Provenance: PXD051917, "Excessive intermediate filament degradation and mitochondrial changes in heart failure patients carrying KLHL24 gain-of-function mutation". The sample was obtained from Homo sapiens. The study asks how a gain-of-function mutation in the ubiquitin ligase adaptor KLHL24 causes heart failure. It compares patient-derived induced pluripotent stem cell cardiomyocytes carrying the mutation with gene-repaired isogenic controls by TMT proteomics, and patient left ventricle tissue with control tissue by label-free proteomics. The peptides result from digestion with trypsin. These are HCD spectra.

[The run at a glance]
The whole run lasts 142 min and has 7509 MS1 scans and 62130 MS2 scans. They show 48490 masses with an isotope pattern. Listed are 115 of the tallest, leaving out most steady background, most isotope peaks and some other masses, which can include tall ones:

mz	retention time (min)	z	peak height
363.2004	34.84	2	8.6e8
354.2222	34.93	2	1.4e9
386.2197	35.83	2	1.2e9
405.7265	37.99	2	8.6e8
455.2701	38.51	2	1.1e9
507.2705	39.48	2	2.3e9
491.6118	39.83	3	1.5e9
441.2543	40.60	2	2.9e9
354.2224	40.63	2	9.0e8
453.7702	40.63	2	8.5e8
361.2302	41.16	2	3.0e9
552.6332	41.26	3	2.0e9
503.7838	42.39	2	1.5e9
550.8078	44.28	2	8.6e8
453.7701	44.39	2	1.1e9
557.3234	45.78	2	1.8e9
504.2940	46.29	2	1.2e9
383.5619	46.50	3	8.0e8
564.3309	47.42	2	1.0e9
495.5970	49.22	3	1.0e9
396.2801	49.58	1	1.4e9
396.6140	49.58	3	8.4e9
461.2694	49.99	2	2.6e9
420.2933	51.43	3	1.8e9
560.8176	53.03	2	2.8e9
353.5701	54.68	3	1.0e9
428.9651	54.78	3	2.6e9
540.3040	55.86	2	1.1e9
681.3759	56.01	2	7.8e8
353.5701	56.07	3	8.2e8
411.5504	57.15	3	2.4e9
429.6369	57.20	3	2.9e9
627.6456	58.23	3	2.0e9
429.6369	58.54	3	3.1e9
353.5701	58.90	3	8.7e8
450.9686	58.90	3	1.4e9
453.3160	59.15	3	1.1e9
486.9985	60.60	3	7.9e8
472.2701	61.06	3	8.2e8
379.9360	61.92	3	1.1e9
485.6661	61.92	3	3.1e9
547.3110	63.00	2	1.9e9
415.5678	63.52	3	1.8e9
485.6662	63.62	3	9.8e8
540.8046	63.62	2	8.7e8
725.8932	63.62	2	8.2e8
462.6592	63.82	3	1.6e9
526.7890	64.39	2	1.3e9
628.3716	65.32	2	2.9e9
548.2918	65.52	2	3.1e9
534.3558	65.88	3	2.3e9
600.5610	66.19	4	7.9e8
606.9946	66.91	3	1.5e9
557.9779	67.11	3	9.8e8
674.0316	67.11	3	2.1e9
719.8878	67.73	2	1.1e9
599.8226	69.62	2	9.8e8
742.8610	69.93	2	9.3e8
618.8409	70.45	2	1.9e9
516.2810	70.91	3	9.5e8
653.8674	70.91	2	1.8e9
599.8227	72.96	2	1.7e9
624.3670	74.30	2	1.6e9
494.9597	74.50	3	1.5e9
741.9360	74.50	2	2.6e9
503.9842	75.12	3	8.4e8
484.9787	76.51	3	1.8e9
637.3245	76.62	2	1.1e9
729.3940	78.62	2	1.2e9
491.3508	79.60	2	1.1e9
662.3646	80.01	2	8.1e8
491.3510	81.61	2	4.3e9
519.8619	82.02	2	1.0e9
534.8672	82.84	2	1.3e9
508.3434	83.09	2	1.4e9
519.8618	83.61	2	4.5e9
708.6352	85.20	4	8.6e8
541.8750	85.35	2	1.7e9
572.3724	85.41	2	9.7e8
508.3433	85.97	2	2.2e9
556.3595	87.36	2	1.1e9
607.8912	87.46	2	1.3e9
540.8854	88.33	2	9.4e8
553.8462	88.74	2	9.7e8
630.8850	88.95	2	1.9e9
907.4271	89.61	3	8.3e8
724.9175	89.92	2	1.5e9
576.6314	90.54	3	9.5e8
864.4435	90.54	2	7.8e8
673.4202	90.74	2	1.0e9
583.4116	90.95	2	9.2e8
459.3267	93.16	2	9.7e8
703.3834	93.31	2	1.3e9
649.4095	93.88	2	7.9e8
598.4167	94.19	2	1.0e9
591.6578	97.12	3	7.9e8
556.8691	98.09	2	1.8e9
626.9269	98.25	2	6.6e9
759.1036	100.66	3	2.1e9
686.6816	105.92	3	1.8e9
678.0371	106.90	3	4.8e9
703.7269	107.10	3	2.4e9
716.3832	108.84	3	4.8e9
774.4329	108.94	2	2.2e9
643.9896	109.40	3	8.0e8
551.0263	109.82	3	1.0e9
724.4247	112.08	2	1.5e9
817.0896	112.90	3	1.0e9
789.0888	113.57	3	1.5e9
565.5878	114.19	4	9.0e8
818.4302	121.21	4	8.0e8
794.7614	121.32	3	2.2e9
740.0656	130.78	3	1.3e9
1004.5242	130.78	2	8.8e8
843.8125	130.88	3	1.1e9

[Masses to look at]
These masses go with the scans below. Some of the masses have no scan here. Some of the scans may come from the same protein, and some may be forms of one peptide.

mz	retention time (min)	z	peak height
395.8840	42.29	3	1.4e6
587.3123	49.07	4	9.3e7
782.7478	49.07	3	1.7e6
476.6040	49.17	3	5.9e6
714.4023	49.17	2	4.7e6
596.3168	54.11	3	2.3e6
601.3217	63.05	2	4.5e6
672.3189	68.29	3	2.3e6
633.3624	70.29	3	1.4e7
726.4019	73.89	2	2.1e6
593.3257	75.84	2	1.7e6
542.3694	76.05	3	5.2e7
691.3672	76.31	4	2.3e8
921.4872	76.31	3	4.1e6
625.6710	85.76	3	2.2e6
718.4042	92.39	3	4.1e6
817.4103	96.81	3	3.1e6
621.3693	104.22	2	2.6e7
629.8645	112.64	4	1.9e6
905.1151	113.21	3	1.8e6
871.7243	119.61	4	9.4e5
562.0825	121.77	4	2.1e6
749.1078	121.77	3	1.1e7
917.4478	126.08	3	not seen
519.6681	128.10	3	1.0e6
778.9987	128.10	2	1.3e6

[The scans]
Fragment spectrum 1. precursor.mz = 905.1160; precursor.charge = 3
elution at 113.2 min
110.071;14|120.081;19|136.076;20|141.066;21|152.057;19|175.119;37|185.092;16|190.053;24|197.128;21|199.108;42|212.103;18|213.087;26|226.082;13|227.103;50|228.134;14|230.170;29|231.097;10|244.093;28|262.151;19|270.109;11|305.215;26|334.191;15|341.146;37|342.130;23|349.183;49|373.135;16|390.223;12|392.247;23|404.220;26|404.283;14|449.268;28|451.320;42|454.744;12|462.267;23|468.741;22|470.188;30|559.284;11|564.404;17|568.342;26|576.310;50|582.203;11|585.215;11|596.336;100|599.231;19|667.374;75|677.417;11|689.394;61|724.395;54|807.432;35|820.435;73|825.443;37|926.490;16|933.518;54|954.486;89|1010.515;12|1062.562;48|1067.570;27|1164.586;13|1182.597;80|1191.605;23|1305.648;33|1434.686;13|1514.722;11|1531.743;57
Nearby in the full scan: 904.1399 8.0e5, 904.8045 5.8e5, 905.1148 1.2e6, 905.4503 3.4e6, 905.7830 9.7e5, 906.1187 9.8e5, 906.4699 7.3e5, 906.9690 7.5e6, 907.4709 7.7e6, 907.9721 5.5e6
Peak assignments: 120.08 -> immonium F; 175.12 -> y1; 185.09 -> int. DP-CO; 199.11 -> int. PE-CO; 213.09 -> int. DP; 226.08 -> int. EN-H2O; 227.10 -> int. PE; 228.13 -> int. LN; 231.10 -> int. TE; 244.09 -> int. EN; 262.15 -> y2; 305.22 -> whole tag; 341.15 -> int. PEN; 342.13 -> int. DPE; 349.18 -> y3; 373.14 -> int. ENE; 392.25 -> b1; 449.27 -> b2; 462.27 -> y4; 470.19 -> int. PENE; 559.28 -> y5-NH3; 568.34 -> a3; 576.31 -> y5; 596.34 -> b3; 599.23 -> int. PENEE; 667.37 -> b4; 689.39 -> y6; 724.40 -> b5; 807.43 -> b6-H2O; 820.44 -> y7; 825.44 -> b6; 926.49 -> a7; 933.52 -> y8; 954.49 -> b7; 1062.56 -> y9; 1067.57 -> b8; 1164.59 -> b9-H2O; 1182.60 -> b9; 1191.61 -> y10; 1305.65 -> y11; 1434.69 -> y12; 1514.72 -> y13-NH3; 1531.74 -> y13
Matches:
1) [TMTpro]-SGFAGTEIDPENEELMLNISSR: 0.99

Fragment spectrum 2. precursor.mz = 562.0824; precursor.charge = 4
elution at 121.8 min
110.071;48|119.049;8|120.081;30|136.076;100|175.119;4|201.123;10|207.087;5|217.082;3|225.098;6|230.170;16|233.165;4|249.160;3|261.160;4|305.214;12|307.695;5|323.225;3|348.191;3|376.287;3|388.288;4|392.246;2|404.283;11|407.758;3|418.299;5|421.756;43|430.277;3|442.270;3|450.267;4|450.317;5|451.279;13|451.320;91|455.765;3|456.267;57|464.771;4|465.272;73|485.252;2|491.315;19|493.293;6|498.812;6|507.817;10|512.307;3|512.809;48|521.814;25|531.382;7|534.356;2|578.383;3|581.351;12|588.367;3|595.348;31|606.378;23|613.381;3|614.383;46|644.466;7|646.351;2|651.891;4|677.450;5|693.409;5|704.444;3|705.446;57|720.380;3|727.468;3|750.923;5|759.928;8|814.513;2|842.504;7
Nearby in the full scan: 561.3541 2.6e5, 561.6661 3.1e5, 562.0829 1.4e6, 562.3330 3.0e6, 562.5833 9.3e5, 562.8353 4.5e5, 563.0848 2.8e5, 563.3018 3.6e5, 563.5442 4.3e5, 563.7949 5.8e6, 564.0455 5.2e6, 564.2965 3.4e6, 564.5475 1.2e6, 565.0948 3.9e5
Peak assignments: 110.07 -> immonium H; 120.08 -> immonium F; 136.08 -> immonium Y; 201.12 -> int. SL; 207.09 -> int. HS-H2O; 217.08 -> int. TD; 225.10 -> int. HS; 233.17 -> int. LF-CO; 261.16 -> int. LF; 305.21 -> whole tag; 307.70 -> y2 2+; 348.19 -> int. SLF; 392.25 -> b1; 421.76 -> b5 2+; 451.32 -> y1; 456.27 -> b6-H2O 2+; 465.27 -> b6 2+; 485.25 -> int. HSLF; 493.29 -> b2; 512.81 -> b7-H2O 2+; 521.81 -> b7 2+; 578.38 -> a3; 588.37 -> b3-H2O; 595.35 -> b8 2+; 606.38 -> b3; 614.38 -> y2; 651.89 -> b9 2+; 677.45 -> a4; 693.41 -> b10-H2O 2+; 705.45 -> b4; 727.47 -> y3; 750.92 -> b11-H2O 2+; 759.93 -> b11 2+; 814.51 -> a5; 842.50 -> b5
Matches:
1) [TMTpro]-STLVHSLFLTDLYK[TMTpro]: 0.98

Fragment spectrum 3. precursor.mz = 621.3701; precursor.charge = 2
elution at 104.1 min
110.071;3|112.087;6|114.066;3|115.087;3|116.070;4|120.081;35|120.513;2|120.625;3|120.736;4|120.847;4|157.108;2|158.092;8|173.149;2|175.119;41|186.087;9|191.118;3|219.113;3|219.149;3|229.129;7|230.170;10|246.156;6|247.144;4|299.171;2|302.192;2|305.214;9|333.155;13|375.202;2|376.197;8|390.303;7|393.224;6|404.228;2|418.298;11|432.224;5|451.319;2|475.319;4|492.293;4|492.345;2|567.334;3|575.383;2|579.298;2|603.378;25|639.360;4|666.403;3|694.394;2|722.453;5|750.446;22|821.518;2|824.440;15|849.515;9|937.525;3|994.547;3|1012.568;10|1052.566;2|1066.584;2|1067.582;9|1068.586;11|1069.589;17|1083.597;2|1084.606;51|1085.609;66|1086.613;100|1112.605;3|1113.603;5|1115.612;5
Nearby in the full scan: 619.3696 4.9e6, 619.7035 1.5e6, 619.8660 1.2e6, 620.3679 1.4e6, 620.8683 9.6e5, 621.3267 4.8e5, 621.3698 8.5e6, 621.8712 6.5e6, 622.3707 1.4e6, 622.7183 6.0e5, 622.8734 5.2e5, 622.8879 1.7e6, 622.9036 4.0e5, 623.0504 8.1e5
Peak assignments: 112.09 -> immonium R-NH3; 120.08 -> immonium F; 157.11 -> y1-H2O; 158.09 -> y1-NH3; 175.12 -> y1; 229.13 -> y2-NH3; 246.16 -> y2; 305.21 -> whole tag; 333.16 -> int. GQF; 375.20 -> int. QFV; 376.20 -> y3-NH3; 390.30 -> a1; 393.22 -> y3; 418.30 -> b1; 432.22 -> int. GQFV; 475.32 -> b2; 492.29 -> y4; 575.38 -> a3; 603.38 -> b3; 639.36 -> y5; 722.45 -> a4; 750.45 -> b4; 821.52 -> a5; 824.44 -> y7; 849.52 -> b5
Matches:
1) [TMTpro]-IGQFVFAR: 0.99

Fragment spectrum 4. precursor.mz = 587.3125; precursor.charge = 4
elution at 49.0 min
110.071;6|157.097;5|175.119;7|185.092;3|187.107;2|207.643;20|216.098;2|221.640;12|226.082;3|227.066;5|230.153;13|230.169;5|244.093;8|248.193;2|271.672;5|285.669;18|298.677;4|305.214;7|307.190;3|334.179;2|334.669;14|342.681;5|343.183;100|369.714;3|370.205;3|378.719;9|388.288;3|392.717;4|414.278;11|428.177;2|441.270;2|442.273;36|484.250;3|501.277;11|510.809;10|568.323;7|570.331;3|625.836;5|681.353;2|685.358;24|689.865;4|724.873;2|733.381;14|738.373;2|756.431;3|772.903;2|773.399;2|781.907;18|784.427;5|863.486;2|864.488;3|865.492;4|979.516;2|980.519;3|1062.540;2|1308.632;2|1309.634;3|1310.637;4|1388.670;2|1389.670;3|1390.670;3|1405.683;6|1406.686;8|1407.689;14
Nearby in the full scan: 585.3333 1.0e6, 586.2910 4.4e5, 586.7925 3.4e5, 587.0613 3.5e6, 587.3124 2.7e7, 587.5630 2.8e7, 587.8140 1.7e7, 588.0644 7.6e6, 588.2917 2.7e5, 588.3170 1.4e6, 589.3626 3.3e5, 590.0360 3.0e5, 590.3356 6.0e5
Peak assignments: 110.07 -> immonium H; 157.10 -> int. PS-CO; 175.12 -> y1; 185.09 -> int. PS; 216.10 -> int. SQ; 221.64 -> b1 2+; 244.09 -> int. QD; 285.67 -> b2 2+; 305.21 -> whole tag; 334.18 -> b3-H2O 2+; 334.67 -> b3-NH3 2+; 343.18 -> b3 2+; 392.72 -> b4 2+; 414.28 -> a1; 428.18 -> int. PSQD; 442.27 -> b1; 484.25 -> y4-NH3; 501.28 -> y4; 510.81 -> y6 2+; 568.32 -> y7 2+; 570.33 -> b2; 625.84 -> y8 2+; 681.35 -> y9-NH3 2+; 685.36 -> b3; 689.87 -> y9 2+; 724.87 -> y10-NH3 2+; 733.38 -> y10 2+; 756.43 -> a4; 772.90 -> y11-H2O 2+; 773.40 -> y11-NH3 2+; 781.91 -> y11 2+; 784.43 -> b4
Matches:
1) [TMTpro]-HQDVPSQDDSK[TMTpro]PTQR: 0.99

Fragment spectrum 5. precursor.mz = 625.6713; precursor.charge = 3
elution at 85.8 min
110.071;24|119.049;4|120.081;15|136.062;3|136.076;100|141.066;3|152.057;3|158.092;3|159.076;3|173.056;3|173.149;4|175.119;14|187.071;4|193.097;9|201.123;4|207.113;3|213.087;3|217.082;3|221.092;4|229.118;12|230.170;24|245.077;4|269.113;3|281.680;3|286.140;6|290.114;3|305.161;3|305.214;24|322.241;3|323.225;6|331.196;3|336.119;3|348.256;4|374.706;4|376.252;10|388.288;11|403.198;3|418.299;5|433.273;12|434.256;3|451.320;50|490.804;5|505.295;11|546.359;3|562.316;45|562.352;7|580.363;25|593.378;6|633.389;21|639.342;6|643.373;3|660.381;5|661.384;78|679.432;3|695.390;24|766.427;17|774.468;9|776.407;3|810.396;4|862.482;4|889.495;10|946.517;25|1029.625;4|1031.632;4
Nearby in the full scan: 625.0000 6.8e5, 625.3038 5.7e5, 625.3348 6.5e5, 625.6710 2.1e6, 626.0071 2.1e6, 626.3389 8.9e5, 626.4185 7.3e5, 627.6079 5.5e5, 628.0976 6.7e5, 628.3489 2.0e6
Peak assignments: 136.08 -> immonium Y; 159.08 -> int. EG-CO; 173.06 -> int. DG; 187.07 -> int. EG; 193.10 -> int. GY-CO; 201.12 -> int. ID-CO; 217.08 -> int. DE-CO; 221.09 -> int. GY; 229.12 -> int. ID; 245.08 -> int. DE; 281.68 -> y2-H2O 2+; 286.14 -> int. EGV; 305.21 -> whole tag; 336.12 -> int. DGY; 348.26 -> a1; 376.25 -> b1; 451.32 -> y1; 505.30 -> b2; 562.32 -> b3; 562.35 -> y2-H2O; 580.36 -> y2; 633.39 -> a4; 643.37 -> b4-H2O; 661.38 -> b4; 695.39 -> y3; 766.43 -> y4; 774.47 -> b5; 889.50 -> b6; 946.52 -> b7
Matches:
1) [TMTpro]-AEGVIDGYADEK[TMTpro]: 0.99

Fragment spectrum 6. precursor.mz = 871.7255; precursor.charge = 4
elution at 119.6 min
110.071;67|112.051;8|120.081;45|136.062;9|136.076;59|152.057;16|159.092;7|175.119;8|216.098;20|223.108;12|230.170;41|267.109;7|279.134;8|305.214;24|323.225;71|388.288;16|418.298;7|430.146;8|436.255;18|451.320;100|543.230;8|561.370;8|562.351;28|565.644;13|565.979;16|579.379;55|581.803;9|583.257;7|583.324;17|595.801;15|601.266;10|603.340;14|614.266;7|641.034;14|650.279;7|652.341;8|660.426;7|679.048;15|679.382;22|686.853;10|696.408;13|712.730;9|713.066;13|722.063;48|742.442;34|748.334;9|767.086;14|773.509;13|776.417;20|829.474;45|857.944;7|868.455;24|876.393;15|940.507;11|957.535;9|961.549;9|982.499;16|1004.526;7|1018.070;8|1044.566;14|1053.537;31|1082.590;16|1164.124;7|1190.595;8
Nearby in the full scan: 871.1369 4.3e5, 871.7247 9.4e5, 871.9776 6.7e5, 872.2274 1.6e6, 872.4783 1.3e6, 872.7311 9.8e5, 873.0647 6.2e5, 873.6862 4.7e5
Peak assignments: 110.07 -> immonium H; 120.08 -> immonium F; 136.08 -> immonium Y; 175.12 -> y1; 305.21 -> whole tag; 436.26 -> b1; 583.32 -> b2; 595.80 -> b8 2+; 652.34 -> b9 2+; 686.85 -> b10-H2O 2+; 696.41 -> b3; 868.46 -> b5; 982.50 -> b6; 1053.54 -> b7; 1190.60 -> b8
Matches:
1) [TMTpro]-MFLGDNAHLSIINEYLSQSYQK[TMTpro]FR isolated at M+1: 0.70
2) [TMTpro]-MFLGDNAHLSIIN[Deamidated]EYLSQSYQK[TMTpro]FR: 0.05
Deamidation and a 13C precursor both add about 1 Da.

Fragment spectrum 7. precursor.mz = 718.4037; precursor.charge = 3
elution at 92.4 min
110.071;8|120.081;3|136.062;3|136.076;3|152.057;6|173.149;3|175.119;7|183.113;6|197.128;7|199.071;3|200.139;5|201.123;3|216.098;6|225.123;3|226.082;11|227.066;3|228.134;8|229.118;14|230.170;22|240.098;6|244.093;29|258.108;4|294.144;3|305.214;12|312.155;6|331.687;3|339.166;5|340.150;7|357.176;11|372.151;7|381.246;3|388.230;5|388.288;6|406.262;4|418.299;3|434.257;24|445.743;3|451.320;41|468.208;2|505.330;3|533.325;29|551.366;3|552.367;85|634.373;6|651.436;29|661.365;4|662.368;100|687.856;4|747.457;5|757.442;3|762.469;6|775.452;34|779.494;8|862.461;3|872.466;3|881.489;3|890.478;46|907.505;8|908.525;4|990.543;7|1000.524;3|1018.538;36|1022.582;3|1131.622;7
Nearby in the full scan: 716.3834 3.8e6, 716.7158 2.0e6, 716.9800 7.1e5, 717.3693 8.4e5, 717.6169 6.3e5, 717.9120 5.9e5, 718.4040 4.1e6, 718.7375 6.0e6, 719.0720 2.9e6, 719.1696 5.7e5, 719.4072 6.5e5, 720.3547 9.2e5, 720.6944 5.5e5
Peak assignments: 183.11 -> int. VT-H2O; 200.14 -> int. LN-CO; 201.12 -> int. VT; 216.10 -> int. DQ-CO; 228.13 -> int. LN; 229.12 -> int. VE; 240.10 -> int. EQ-H2O; 244.09 -> int. DQ; 258.11 -> int. EQ; 305.21 -> whole tag; 357.18 -> int. IDQ; 372.15 -> int. NEQ; 381.25 -> y4-H2O 2+; 406.26 -> a1; 434.26 -> b1; 451.32 -> y1; 505.33 -> a2; 533.33 -> b2; 552.37 -> y2; 634.37 -> a3; 651.44 -> y3; 662.37 -> b3; 747.46 -> a4; 757.44 -> b4-H2O; 762.47 -> y4-NH3; 775.45 -> b4; 779.49 -> y4; 872.47 -> b5-H2O; 890.48 -> b5; 990.54 -> a6; 1000.52 -> b6-H2O; 1018.54 -> b6; 1022.58 -> y6; 1131.62 -> b7
Matches:
1) [TMTpro]-EVEIDQLNEQVTK[TMTpro]: 0.99

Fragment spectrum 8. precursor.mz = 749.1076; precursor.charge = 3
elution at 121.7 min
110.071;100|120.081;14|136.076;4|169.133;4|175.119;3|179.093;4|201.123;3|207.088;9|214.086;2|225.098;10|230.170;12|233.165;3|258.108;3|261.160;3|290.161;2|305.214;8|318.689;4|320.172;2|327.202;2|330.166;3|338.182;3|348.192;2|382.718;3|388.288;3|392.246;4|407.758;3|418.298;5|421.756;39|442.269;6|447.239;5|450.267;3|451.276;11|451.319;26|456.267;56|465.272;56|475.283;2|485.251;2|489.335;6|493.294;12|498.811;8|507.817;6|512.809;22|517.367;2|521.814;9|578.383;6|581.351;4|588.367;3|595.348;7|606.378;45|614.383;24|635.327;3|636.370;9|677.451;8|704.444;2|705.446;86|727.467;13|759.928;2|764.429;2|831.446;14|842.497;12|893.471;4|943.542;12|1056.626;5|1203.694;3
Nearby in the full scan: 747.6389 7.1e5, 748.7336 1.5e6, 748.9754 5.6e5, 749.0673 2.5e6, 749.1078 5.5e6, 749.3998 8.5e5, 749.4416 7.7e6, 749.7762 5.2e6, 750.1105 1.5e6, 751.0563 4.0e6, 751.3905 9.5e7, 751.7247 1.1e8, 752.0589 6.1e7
Same neutral mass as scan 2, at another charge and at about the same time. Recurring here: scan 2's b5 2+, b6 2+, b7 2+, b8 2+, b11 2+, y1, y2 and y3.
Peak assignments: 110.07 -> immonium H; 120.08 -> immonium F; 136.08 -> immonium Y; 201.12 -> int. SL; 207.09 -> int. HS-H2O; 225.10 -> int. HS; 233.17 -> int. LF-CO; 261.16 -> int. LF; 305.21 -> whole tag; 320.17 -> int. HSL-H2O; 330.17 -> int. LTD; 338.18 -> int. HSL; 348.19 -> int. SLF; 392.25 -> b1; 421.76 -> b5 2+; 451.32 -> y1; 456.27 -> b6-H2O 2+; 465.27 -> b6 2+; 475.28 -> b2-H2O; 485.25 -> int. HSLF; 493.29 -> b2; 512.81 -> b7-H2O 2+; 521.81 -> b7 2+; 578.38 -> a3; 588.37 -> b3-H2O; 595.35 -> b8 2+; 606.38 -> b3; 614.38 -> y2; 677.45 -> a4; 705.45 -> b4; 727.47 -> y3; 759.93 -> b11 2+; 842.50 -> b5; 943.54 -> y5; 1056.63 -> y6; 1203.69 -> y7
Matches:
1) [TMTpro]-STLVHSLFLTDLYK[TMTpro]: 0.99
Probable second peptide in the scan: [TMTpro]-LAM[Oxidation]QEFM[Oxidation]ILPVGAANFR [z=3] - 175.12 -> y1; 489.34 -> b2; 635.33 -> y6; 636.37 -> b3; 764.43 -> b4; 831.45 -> y8; 893.47 -> b5

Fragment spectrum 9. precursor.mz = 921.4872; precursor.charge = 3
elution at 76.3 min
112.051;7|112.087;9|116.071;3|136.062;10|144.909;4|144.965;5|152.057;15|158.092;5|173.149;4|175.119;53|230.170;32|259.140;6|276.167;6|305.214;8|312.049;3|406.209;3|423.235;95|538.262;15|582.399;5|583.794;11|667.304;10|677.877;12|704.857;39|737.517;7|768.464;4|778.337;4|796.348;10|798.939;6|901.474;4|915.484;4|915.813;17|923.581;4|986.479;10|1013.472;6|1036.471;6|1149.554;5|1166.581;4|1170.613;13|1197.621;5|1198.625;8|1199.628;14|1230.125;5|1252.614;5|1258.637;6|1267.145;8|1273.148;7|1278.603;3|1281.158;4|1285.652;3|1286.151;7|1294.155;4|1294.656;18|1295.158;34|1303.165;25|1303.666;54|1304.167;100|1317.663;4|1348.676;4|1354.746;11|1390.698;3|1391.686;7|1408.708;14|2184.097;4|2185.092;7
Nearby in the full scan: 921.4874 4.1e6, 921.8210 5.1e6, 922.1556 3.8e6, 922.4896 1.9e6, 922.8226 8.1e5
Peak assignments: 112.09 -> immonium R-NH3; 158.09 -> y1-NH3; 175.12 -> y1; 259.14 -> y2-NH3; 276.17 -> y2; 305.21 -> whole tag; 406.21 -> y3-NH3; 423.24 -> y3; 538.26 -> y4; 583.79 -> y9 2+; 667.30 -> y5; 677.88 -> b7 2+; 704.86 -> y11 2+; 737.52 -> b1; 778.34 -> y6-H2O; 796.35 -> y6; 798.94 -> b9 2+; 915.48 -> parent-H2O 3+; 915.81 -> parent-NH3 3+; 923.58 -> b3; 1013.47 -> y17 2+; 1036.47 -> y8-NH3; 1149.55 -> y9-NH3; 1166.58 -> y9; 1170.61 -> b15 2+; 1278.60 -> y10-NH3; 1286.15 -> b17-NH3 2+; 1354.75 -> b7; 1390.70 -> y11-H2O; 1391.69 -> y11-NH3; 1408.71 -> y11
Matches:
1) [TMTpro]-K[TMTpro]GESQTDIEITREEDFTR: 0.99

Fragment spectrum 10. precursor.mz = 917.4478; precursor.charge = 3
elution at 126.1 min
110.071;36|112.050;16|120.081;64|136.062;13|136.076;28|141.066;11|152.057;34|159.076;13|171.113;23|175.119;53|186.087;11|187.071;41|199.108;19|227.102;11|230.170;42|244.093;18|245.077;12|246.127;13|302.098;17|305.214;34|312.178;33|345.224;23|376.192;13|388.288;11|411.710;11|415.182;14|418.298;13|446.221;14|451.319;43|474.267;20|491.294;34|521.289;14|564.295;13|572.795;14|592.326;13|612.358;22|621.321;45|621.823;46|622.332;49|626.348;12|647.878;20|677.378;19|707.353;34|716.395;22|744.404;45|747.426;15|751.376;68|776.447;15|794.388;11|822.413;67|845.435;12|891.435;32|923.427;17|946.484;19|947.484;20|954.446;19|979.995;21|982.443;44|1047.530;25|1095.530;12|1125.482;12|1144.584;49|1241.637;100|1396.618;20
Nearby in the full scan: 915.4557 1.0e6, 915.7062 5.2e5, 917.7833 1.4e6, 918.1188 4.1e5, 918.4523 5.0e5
Peak assignments: 159.08 -> int. GE-CO; 171.11 -> int. LG; 175.12 -> y1; 187.07 -> int. GE; 199.11 -> int. PT; 245.08 -> int. ED; 302.10 -> int. GED; 305.21 -> whole tag; 345.22 -> y3; 415.18 -> int. LGED; 474.27 -> y4; 491.29 -> b1; 572.80 -> y10 2+; 621.32 -> y11 2+; 621.82 -> y11 2+ isotope; 622.33 -> b2; 716.40 -> y6; 751.38 -> b3; 822.41 -> b4; 845.44 -> y7; 946.48 -> y8; 947.48 -> y8 isotope; 954.45 -> a5; 982.44 -> b5; 1047.53 -> y9; 1095.53 -> b6; 1144.58 -> y10; 1241.64 -> y11; 1396.62 -> b9
Matches:
1) [TMTpro]-WMEAC[Carbamidomethyl]LGEDLPPTTELEEGLR: 0.99

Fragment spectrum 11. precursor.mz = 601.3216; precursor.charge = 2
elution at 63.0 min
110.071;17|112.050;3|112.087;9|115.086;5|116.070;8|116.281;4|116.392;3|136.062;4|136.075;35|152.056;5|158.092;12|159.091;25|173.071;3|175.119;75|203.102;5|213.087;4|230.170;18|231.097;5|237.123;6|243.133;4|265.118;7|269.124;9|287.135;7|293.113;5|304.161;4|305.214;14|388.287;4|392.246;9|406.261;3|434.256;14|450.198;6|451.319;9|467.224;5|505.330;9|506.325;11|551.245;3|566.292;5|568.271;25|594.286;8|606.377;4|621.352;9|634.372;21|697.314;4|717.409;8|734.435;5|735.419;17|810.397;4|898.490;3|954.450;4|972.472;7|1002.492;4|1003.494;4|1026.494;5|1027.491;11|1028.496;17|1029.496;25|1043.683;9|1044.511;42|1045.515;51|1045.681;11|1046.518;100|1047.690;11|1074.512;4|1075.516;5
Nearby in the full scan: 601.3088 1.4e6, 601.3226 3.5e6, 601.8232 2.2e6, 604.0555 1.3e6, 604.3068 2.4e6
Peak assignments: 112.09 -> immonium R-NH3; 136.08 -> immonium Y; 158.09 -> y1-NH3; 175.12 -> y1; 287.14 -> y2-NH3; 304.16 -> y2; 305.21 -> whole tag; 392.25 -> b1; 450.20 -> y3-NH3; 467.22 -> y3; 505.33 -> b2; 551.25 -> y4-NH3; 568.27 -> y4; 606.38 -> a3; 634.37 -> b3; 697.31 -> y5; 717.41 -> b4-H2O; 735.42 -> b4; 810.40 -> y6; 898.49 -> b5
Matches:
1) [TMTpro]-SLETYER: 0.99

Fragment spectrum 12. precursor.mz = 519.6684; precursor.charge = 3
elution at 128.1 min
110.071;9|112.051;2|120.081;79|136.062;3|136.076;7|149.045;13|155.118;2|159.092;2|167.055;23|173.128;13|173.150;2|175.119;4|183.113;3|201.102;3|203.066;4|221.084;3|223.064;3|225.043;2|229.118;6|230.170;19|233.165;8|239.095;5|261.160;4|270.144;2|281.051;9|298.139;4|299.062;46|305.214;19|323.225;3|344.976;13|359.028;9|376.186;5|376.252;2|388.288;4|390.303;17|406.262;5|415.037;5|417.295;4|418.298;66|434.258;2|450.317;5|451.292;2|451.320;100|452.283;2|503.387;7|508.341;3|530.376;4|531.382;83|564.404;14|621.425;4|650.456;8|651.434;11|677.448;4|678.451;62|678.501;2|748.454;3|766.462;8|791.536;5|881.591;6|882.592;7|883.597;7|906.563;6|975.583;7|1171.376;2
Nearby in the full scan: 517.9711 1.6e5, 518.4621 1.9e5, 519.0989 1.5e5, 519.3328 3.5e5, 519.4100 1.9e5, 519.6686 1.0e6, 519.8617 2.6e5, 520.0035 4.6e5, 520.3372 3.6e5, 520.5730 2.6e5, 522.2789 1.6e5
Peak assignments: 120.08 -> immonium F; 203.07 -> int. DS; 229.12 -> int. LD; 233.17 -> int. IF-CO; 261.16 -> int. IF; 305.21 -> whole tag; 376.19 -> int. FLD; 390.30 -> a1; 418.30 -> b1; 451.32 -> y1; 503.39 -> a2; 531.38 -> b2; 564.40 -> y2; 650.46 -> a3; 651.43 -> y3; 678.45 -> b3; 748.45 -> y4-H2O; 766.46 -> y4; 791.54 -> b4; 906.56 -> b5; 975.58 -> b6-H2O
Matches:
1) [TMTpro]-LIFLDSIK[TMTpro]: 0.99

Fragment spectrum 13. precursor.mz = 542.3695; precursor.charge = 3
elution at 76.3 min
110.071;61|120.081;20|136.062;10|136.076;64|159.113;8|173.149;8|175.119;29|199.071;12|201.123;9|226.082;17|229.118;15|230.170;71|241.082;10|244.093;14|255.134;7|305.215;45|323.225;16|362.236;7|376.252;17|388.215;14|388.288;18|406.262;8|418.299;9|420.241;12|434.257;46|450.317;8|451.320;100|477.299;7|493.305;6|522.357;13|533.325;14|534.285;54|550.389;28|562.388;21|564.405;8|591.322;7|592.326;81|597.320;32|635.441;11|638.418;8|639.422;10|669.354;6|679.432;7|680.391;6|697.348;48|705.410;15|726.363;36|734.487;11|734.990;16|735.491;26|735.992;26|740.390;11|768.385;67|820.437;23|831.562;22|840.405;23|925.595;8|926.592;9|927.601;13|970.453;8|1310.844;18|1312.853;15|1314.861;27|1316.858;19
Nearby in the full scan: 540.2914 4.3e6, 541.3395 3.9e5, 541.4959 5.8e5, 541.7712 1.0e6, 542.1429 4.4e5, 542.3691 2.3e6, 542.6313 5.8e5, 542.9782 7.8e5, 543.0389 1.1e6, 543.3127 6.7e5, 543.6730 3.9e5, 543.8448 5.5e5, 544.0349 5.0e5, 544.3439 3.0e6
Peak assignments: 305.22 -> whole tag; 362.24 -> b1; 451.32 -> y1; 522.36 -> y2; 635.44 -> y3; 831.56 -> y5
Matches:
1) [TMTpro]-GK[TMTpro]PVLAK[TMTpro]: 0.90

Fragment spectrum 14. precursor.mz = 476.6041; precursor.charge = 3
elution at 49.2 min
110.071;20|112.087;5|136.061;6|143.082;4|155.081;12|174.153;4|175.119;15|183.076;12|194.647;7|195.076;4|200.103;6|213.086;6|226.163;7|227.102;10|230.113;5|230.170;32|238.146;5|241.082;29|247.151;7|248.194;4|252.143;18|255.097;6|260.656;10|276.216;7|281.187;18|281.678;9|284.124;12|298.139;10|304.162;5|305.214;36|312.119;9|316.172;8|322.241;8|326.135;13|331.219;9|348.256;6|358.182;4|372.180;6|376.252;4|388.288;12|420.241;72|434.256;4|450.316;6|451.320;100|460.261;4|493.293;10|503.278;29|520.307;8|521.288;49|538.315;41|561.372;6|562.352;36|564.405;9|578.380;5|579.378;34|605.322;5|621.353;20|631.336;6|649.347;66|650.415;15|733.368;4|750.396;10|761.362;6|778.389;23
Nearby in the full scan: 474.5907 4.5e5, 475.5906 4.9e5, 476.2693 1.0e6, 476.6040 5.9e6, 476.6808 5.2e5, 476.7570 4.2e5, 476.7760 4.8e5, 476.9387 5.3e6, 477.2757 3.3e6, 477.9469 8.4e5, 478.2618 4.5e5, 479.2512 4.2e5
Peak assignments: 200.10 -> int. AQ; 226.16 -> y1 2+; 230.11 -> int. TQ; 281.68 -> y2-NH3 2+; 305.21 -> whole tag; 420.24 -> b1; 451.32 -> y1; 493.29 -> a2; 503.28 -> b2-H2O; 521.29 -> b2; 561.37 -> y2-H2O; 562.35 -> y2-NH3; 579.38 -> y2; 621.35 -> a3; 631.34 -> b3-H2O; 649.35 -> b3; 650.42 -> y3; 750.40 -> a4; 761.36 -> b4-NH3; 778.39 -> b4
Matches:
1) [TMTpro]-DTQEAQK[TMTpro]: 0.99

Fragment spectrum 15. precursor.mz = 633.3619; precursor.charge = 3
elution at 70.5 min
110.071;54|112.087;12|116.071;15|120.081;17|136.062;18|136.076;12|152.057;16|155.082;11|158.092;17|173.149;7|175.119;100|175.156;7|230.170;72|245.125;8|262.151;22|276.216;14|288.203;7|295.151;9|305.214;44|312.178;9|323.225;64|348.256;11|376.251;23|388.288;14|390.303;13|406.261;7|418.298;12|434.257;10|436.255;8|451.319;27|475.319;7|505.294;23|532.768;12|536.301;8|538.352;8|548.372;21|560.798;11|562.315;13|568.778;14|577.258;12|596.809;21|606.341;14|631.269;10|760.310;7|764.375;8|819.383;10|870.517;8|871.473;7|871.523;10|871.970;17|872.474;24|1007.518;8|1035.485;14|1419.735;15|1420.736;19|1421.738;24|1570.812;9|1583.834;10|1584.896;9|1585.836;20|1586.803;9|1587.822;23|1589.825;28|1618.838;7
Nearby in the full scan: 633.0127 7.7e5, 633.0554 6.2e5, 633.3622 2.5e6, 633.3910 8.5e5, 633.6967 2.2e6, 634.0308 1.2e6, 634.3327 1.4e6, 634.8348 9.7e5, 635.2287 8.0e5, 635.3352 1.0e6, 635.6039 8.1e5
Peak assignments: no assignments
Matches: not identified

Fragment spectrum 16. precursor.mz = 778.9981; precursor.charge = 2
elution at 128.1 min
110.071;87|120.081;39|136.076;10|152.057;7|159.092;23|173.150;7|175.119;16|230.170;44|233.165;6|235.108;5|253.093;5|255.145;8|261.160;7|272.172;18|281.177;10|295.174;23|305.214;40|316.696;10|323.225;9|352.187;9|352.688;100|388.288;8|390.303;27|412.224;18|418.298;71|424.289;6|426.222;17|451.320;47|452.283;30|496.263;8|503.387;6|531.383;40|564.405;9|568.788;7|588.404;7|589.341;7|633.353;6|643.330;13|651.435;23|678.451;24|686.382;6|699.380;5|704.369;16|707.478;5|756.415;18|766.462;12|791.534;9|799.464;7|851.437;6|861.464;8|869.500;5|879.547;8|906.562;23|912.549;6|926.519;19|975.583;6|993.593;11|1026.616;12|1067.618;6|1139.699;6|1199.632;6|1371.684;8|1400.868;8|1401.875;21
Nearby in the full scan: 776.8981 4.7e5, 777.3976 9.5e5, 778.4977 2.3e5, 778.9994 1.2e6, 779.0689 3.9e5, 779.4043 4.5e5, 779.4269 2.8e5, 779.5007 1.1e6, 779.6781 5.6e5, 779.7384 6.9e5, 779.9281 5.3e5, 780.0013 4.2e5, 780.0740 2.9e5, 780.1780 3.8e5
The same neutral mass as scan 12, at another charge and at about the same time. The peaks in common include that scan's b2, b3, b4, b5, y1, y2, y3 and y4.
Peak assignments: 120.08 -> immonium F; 305.21 -> whole tag; 390.30 -> a1; 418.30 -> b1; 451.32 -> y1; 503.39 -> a2; 531.38 -> b2; 564.41 -> y2; 651.44 -> y3; 678.45 -> b3; 766.46 -> y4; 791.53 -> b4; 879.55 -> y5; 906.56 -> b5; 975.58 -> b6-H2O; 993.59 -> b6; 1026.62 -> y6; 1139.70 -> y7
Matches:
1) [TMTpro]-LIFLDSIK[TMTpro]: 0.99
Probable second peptide in the scan: [TMTpro]-FHDFLGDSWGILFSHPR [z=3] - 175.12 -> y1; 272.17 -> y2; 496.26 -> y4; 589.34 -> b2; 643.33 -> y5; 704.37 -> b3; 756.42 -> y6; 851.44 -> b4; 869.50 -> y7; 926.52 -> y8; 1199.63 -> y10; 1371.68 -> y12

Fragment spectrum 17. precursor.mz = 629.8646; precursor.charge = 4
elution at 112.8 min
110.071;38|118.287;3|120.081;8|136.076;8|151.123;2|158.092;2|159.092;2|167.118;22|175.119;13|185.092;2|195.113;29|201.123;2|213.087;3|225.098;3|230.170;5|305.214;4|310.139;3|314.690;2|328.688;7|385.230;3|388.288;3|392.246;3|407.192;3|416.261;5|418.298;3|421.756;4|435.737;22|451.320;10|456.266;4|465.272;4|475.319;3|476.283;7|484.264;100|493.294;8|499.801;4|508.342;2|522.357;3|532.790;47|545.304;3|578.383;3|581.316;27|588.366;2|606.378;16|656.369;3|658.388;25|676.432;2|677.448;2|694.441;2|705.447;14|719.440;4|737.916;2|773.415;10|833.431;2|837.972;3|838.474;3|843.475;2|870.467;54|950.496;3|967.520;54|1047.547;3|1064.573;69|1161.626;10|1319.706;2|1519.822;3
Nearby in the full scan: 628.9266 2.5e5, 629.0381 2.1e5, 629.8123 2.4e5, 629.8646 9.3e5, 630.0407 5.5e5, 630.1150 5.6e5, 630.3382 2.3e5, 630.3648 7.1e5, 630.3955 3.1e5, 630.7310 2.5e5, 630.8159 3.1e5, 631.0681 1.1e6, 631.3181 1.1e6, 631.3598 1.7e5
Against scan 8, the neutral mass is about 271.13 Da heavier. The peaks in common include scan 8's b1, b2, b3, b4, b5 2+ and b6 2+.
Peak assignments: 110.07 -> immonium H; 120.08 -> immonium F; 136.08 -> immonium Y; 158.09 -> y1-NH3; 175.12 -> y1; 305.21 -> whole tag; 392.25 -> b1; 421.76 -> b5 2+; 456.27 -> b6-H2O 2+; 465.27 -> b6 2+; 493.29 -> b2; 499.80 -> y5 2+; 578.38 -> a3; 588.37 -> b3-H2O; 606.38 -> b3; 677.45 -> a4; 705.45 -> b4; 737.92 -> y9 2+; 837.97 -> y11 2+; 838.47 -> y11 2+ isotope
Matches:
1) [TMTpro]-STLVHSLFLTDLYK[TMTpro]DR: 0.99

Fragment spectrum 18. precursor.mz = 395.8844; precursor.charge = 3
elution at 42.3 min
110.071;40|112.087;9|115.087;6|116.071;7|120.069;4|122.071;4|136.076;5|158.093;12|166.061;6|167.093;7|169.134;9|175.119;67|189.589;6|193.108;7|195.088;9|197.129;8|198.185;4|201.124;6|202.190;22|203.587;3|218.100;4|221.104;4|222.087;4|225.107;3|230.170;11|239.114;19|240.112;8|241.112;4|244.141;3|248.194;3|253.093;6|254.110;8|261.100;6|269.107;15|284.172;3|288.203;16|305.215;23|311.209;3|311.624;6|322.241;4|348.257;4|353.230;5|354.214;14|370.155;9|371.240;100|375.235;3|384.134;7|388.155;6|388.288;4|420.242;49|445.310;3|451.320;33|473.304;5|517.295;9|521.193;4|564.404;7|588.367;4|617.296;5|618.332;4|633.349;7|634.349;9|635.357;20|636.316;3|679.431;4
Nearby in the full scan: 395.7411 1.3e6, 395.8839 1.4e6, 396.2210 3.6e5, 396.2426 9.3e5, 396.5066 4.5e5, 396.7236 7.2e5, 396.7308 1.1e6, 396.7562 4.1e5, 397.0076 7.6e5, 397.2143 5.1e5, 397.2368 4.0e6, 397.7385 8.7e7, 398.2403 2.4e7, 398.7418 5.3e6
Peak assignments: 110.07 -> immonium H; 221.10 -> b2-H2O; 239.11 -> b2; 254.11 -> b4 2+; 305.22 -> whole tag; 311.62 -> b5 2+; 370.16 -> b3; 451.32 -> y1; 564.40 -> y2; 679.43 -> y3
Matches:
1) THMHDLK[TMTpro]: 0.98

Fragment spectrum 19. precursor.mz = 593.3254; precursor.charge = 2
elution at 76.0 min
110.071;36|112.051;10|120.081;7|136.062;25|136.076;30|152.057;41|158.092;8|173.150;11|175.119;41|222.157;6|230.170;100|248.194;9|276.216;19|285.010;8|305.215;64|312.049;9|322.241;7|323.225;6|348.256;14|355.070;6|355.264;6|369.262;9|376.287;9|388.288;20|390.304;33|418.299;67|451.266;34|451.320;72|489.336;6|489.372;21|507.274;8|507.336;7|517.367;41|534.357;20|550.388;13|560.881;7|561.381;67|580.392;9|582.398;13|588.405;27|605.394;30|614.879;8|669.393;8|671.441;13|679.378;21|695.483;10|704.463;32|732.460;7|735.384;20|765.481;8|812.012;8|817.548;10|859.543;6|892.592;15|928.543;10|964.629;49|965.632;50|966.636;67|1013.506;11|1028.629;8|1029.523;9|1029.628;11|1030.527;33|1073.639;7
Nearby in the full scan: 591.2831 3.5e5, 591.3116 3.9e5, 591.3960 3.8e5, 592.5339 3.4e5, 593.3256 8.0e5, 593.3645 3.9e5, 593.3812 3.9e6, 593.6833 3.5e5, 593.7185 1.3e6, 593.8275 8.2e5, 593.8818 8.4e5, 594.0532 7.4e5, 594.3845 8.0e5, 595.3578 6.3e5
Peak assignments: 136.08 -> immonium Y; 158.09 -> y1-NH3; 175.12 -> y1; 305.22 -> whole tag; 451.27 -> y3; 507.27 -> b2; 679.38 -> y5; 735.38 -> b4
Matches:
1) [TMTpro]-SDLDYIR: 0.70

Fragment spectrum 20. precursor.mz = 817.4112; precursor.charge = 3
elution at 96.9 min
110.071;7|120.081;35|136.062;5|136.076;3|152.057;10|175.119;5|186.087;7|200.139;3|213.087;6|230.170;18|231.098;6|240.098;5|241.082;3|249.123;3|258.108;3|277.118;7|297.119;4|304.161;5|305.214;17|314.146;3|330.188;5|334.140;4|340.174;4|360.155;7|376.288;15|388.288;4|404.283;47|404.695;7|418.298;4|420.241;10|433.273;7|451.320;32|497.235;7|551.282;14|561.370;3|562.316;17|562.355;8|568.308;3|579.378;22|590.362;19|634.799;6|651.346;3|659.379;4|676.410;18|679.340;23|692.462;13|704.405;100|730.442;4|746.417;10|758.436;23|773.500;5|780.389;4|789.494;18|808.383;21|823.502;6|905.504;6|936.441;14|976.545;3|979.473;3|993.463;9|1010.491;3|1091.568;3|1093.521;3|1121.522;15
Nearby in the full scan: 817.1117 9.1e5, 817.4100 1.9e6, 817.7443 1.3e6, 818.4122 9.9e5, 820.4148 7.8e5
Peak assignments: 120.08 -> immonium F; 305.21 -> whole tag; 314.15 -> int. QGQ; 420.24 -> b1; 451.32 -> y1; 551.28 -> b2; 561.37 -> y2-H2O; 562.36 -> y2-NH3; 579.38 -> y2; 651.35 -> a3; 679.34 -> b3; 692.46 -> y3; 780.39 -> a4; 808.38 -> b4; 823.50 -> y4; 936.44 -> b5; 993.46 -> b6; 1093.52 -> a7; 1121.52 -> b7
Matches:
1) [TMTpro]-DMQEQGQFETEMLQK[TMTpro]: 0.99

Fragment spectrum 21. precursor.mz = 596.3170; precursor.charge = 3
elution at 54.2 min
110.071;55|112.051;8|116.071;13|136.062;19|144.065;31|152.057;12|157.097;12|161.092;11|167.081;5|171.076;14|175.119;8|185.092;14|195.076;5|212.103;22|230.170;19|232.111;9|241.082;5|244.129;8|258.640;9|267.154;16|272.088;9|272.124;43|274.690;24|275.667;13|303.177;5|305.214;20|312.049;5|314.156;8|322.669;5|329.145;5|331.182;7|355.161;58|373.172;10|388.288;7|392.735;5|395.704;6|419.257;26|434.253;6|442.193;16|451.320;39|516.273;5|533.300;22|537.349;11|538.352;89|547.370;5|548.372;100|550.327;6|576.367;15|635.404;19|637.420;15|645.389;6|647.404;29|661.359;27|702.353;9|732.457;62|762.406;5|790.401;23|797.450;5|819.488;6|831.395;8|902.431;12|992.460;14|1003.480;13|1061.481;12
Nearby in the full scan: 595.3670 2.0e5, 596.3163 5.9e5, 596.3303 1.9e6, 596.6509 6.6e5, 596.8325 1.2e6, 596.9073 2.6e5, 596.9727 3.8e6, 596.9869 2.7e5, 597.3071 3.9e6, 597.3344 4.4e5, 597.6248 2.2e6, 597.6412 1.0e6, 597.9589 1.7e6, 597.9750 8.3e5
Peak assignments: 110.07 -> immonium H; 175.12 -> y1; 244.13 -> int. TAA; 272.12 -> int. AEA; 303.18 -> y3; 305.21 -> whole tag; 329.15 -> int. EAQ; 373.17 -> int. TAEA; 392.74 -> b5 2+; 434.25 -> b6-H2O 2+; 548.37 -> a3; 576.37 -> b3; 647.40 -> b4; 702.35 -> y7; 831.40 -> y8; 902.43 -> y9; 1003.48 -> y10
Matches:
1) [TMTpro]-VTAAHTAEAQAEAGR: 0.99

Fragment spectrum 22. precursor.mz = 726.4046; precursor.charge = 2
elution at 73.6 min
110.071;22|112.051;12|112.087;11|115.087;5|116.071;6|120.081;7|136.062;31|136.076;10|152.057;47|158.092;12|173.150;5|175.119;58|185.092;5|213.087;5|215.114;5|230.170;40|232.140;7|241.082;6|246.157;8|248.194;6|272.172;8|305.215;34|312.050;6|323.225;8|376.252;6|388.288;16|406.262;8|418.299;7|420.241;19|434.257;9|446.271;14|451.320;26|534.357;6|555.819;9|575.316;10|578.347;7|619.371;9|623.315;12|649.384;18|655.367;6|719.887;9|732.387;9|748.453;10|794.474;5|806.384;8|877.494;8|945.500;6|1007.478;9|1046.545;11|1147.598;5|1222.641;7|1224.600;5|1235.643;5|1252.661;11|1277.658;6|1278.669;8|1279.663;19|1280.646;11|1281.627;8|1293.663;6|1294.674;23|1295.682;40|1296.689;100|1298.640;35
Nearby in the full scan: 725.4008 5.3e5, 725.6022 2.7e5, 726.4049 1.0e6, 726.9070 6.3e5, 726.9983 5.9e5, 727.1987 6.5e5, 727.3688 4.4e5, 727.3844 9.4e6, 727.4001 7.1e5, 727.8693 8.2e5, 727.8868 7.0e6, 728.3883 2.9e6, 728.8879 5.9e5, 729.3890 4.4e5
Peak assignments: 112.09 -> immonium R-NH3; 158.09 -> y1-NH3; 175.12 -> y1; 215.11 -> y2-NH3; 232.14 -> y2; 305.22 -> whole tag; 406.26 -> b1; 446.27 -> y4; 575.32 -> y5; 578.35 -> b3; 649.38 -> b4; 748.45 -> b5; 877.49 -> b6; 945.50 -> y9; 1046.55 -> y10
Matches:
1) [TMTpro]-TTAAVEETIGR: 0.99

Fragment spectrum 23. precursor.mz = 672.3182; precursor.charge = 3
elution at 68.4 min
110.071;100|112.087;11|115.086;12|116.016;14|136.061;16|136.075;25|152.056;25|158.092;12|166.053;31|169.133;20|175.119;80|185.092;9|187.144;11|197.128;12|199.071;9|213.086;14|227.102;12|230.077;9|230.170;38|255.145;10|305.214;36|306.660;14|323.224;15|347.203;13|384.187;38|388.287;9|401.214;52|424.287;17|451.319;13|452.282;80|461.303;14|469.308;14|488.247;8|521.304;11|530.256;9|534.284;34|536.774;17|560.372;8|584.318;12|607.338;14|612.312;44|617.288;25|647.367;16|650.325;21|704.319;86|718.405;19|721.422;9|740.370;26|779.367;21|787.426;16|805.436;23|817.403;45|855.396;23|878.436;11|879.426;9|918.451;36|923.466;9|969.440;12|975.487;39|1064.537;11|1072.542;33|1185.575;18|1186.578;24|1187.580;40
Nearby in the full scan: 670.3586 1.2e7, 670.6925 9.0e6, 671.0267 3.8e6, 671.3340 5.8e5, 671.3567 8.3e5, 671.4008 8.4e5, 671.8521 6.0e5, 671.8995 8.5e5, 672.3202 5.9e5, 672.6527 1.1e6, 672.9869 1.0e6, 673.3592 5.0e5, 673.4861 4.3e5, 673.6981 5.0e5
Peak assignments: 112.09 -> immonium R-NH3; 158.09 -> y1-NH3; 175.12 -> y1; 305.21 -> whole tag; 384.19 -> y3-NH3; 401.21 -> y3; 424.29 -> a1; 452.28 -> b1; 530.26 -> y4; 584.32 -> a2; 612.31 -> b2; 617.29 -> y5; 704.32 -> y6; 740.37 -> b3; 817.40 -> y7; 855.40 -> b4; 918.45 -> y8; 969.44 -> b5
Matches:
1) [TMTpro]-FC[Carbamidomethyl]QDNQTISSEPER: 0.99
Probable second peptide in the scan: [TMTpro]-NDIASHPPVEGSYAPR [z=3] - 534.28 -> b2; 647.37 -> b3; 650.33 -> y6; 718.41 -> b4; 779.37 -> y7; 805.44 -> b5; 878.44 -> y8; 975.49 -> y9; 1072.54 -> y10

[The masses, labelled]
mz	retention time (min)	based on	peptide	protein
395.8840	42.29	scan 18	THMHDLK[TMTpro]	SEPTIN5
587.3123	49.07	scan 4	[TMTpro]-HQDVPSQDDSK[TMTpro]PTQR	AASDHPPT
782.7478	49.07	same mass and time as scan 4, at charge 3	[TMTpro]-HQDVPSQDDSK[TMTpro]PTQR	AASDHPPT
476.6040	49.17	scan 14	[TMTpro]-DTQEAQK[TMTpro]	IQGAP1
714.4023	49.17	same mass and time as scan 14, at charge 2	[TMTpro]-DTQEAQK[TMTpro]	IQGAP1
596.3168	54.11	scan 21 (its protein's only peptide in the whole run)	[TMTpro]-VTAAHTAEAQAEAGR	E4F1 (rests on one peptide)
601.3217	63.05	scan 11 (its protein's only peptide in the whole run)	[TMTpro]-SLETYER	VPS72 (rests on one peptide)
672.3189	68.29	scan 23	[TMTpro]-FC[Carbamidomethyl]QDNQTISSEPER	AKAP9
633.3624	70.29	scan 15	unassigned	-
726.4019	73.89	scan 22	[TMTpro]-TTAAVEETIGR	AKAP9
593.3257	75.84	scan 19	[TMTpro]-SDLDYIR (uncertain)	AKAP9, if the peptide is right
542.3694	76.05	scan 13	[TMTpro]-GK[TMTpro]PVLAK[TMTpro]	AASDHPPT
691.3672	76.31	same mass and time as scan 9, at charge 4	[TMTpro]-K[TMTpro]GESQTDIEITREEDFTR	CCT3
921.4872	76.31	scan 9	[TMTpro]-K[TMTpro]GESQTDIEITREEDFTR	CCT3
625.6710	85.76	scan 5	[TMTpro]-AEGVIDGYADEK[TMTpro]	AKAP9
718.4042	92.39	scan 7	[TMTpro]-EVEIDQLNEQVTK[TMTpro]	AKAP9
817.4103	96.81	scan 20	[TMTpro]-DMQEQGQFETEMLQK[TMTpro]	AKAP9
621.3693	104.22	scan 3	[TMTpro]-IGQFVFAR	AASDHPPT
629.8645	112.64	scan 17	[TMTpro]-STLVHSLFLTDLYK[TMTpro]DR	SEPTIN5
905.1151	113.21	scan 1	[TMTpro]-SGFAGTEIDPENEELMLNISSR	AKAP9
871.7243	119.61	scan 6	[TMTpro]-MFLGDNAHLSIINEYLSQSYQK[TMTpro]FR isolated at M+1 (uncertain)	IQGAP1, if the peptide is right
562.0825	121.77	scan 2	[TMTpro]-STLVHSLFLTDLYK[TMTpro]	SEPTIN5
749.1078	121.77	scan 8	[TMTpro]-STLVHSLFLTDLYK[TMTpro]	SEPTIN5
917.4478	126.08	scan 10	[TMTpro]-WMEAC[Carbamidomethyl]LGEDLPPTTELEEGLR	IQGAP1
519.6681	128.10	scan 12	[TMTpro]-LIFLDSIK[TMTpro]	AKAP9
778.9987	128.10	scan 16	[TMTpro]-LIFLDSIK[TMTpro]	AKAP9

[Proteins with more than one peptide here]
- Scans 1, 5, 7, 12, 16, 20, 22 and 23: 7 peptides of A-kinase anchor protein 9 (AKAP9, Q99996). These scans cover residues 803-810, 1741-1751, 1828-1849, 1920-1931, 2291-2303, 2524-2538 and 2570-2583 of its 3907 residues. Scan 19 may belong here too.
- Scans 2, 8, 17 and 18: 3 peptides of Septin-5 (SEPTIN5, Q99719). These scans cover residues 58-73 and 290-296 of its 369 residues.
- Scans 3, 4 and 13: 3 peptides of L-aminoadipate-semialdehyde dehydrogenase-phosphopantetheinyl transferase (AASDHPPT, Q9NRN7). These scans cover residues 48-55, 90-96 and 253-267 of its 309 residues.
- Scans 10 and 14: 2 peptides of Ras GTPase-activating-like protein IQGAP1 (IQGAP1, P46940). These scans cover residues 53-73 and 616-622 of its 1657 residues. Scan 6 may belong here too.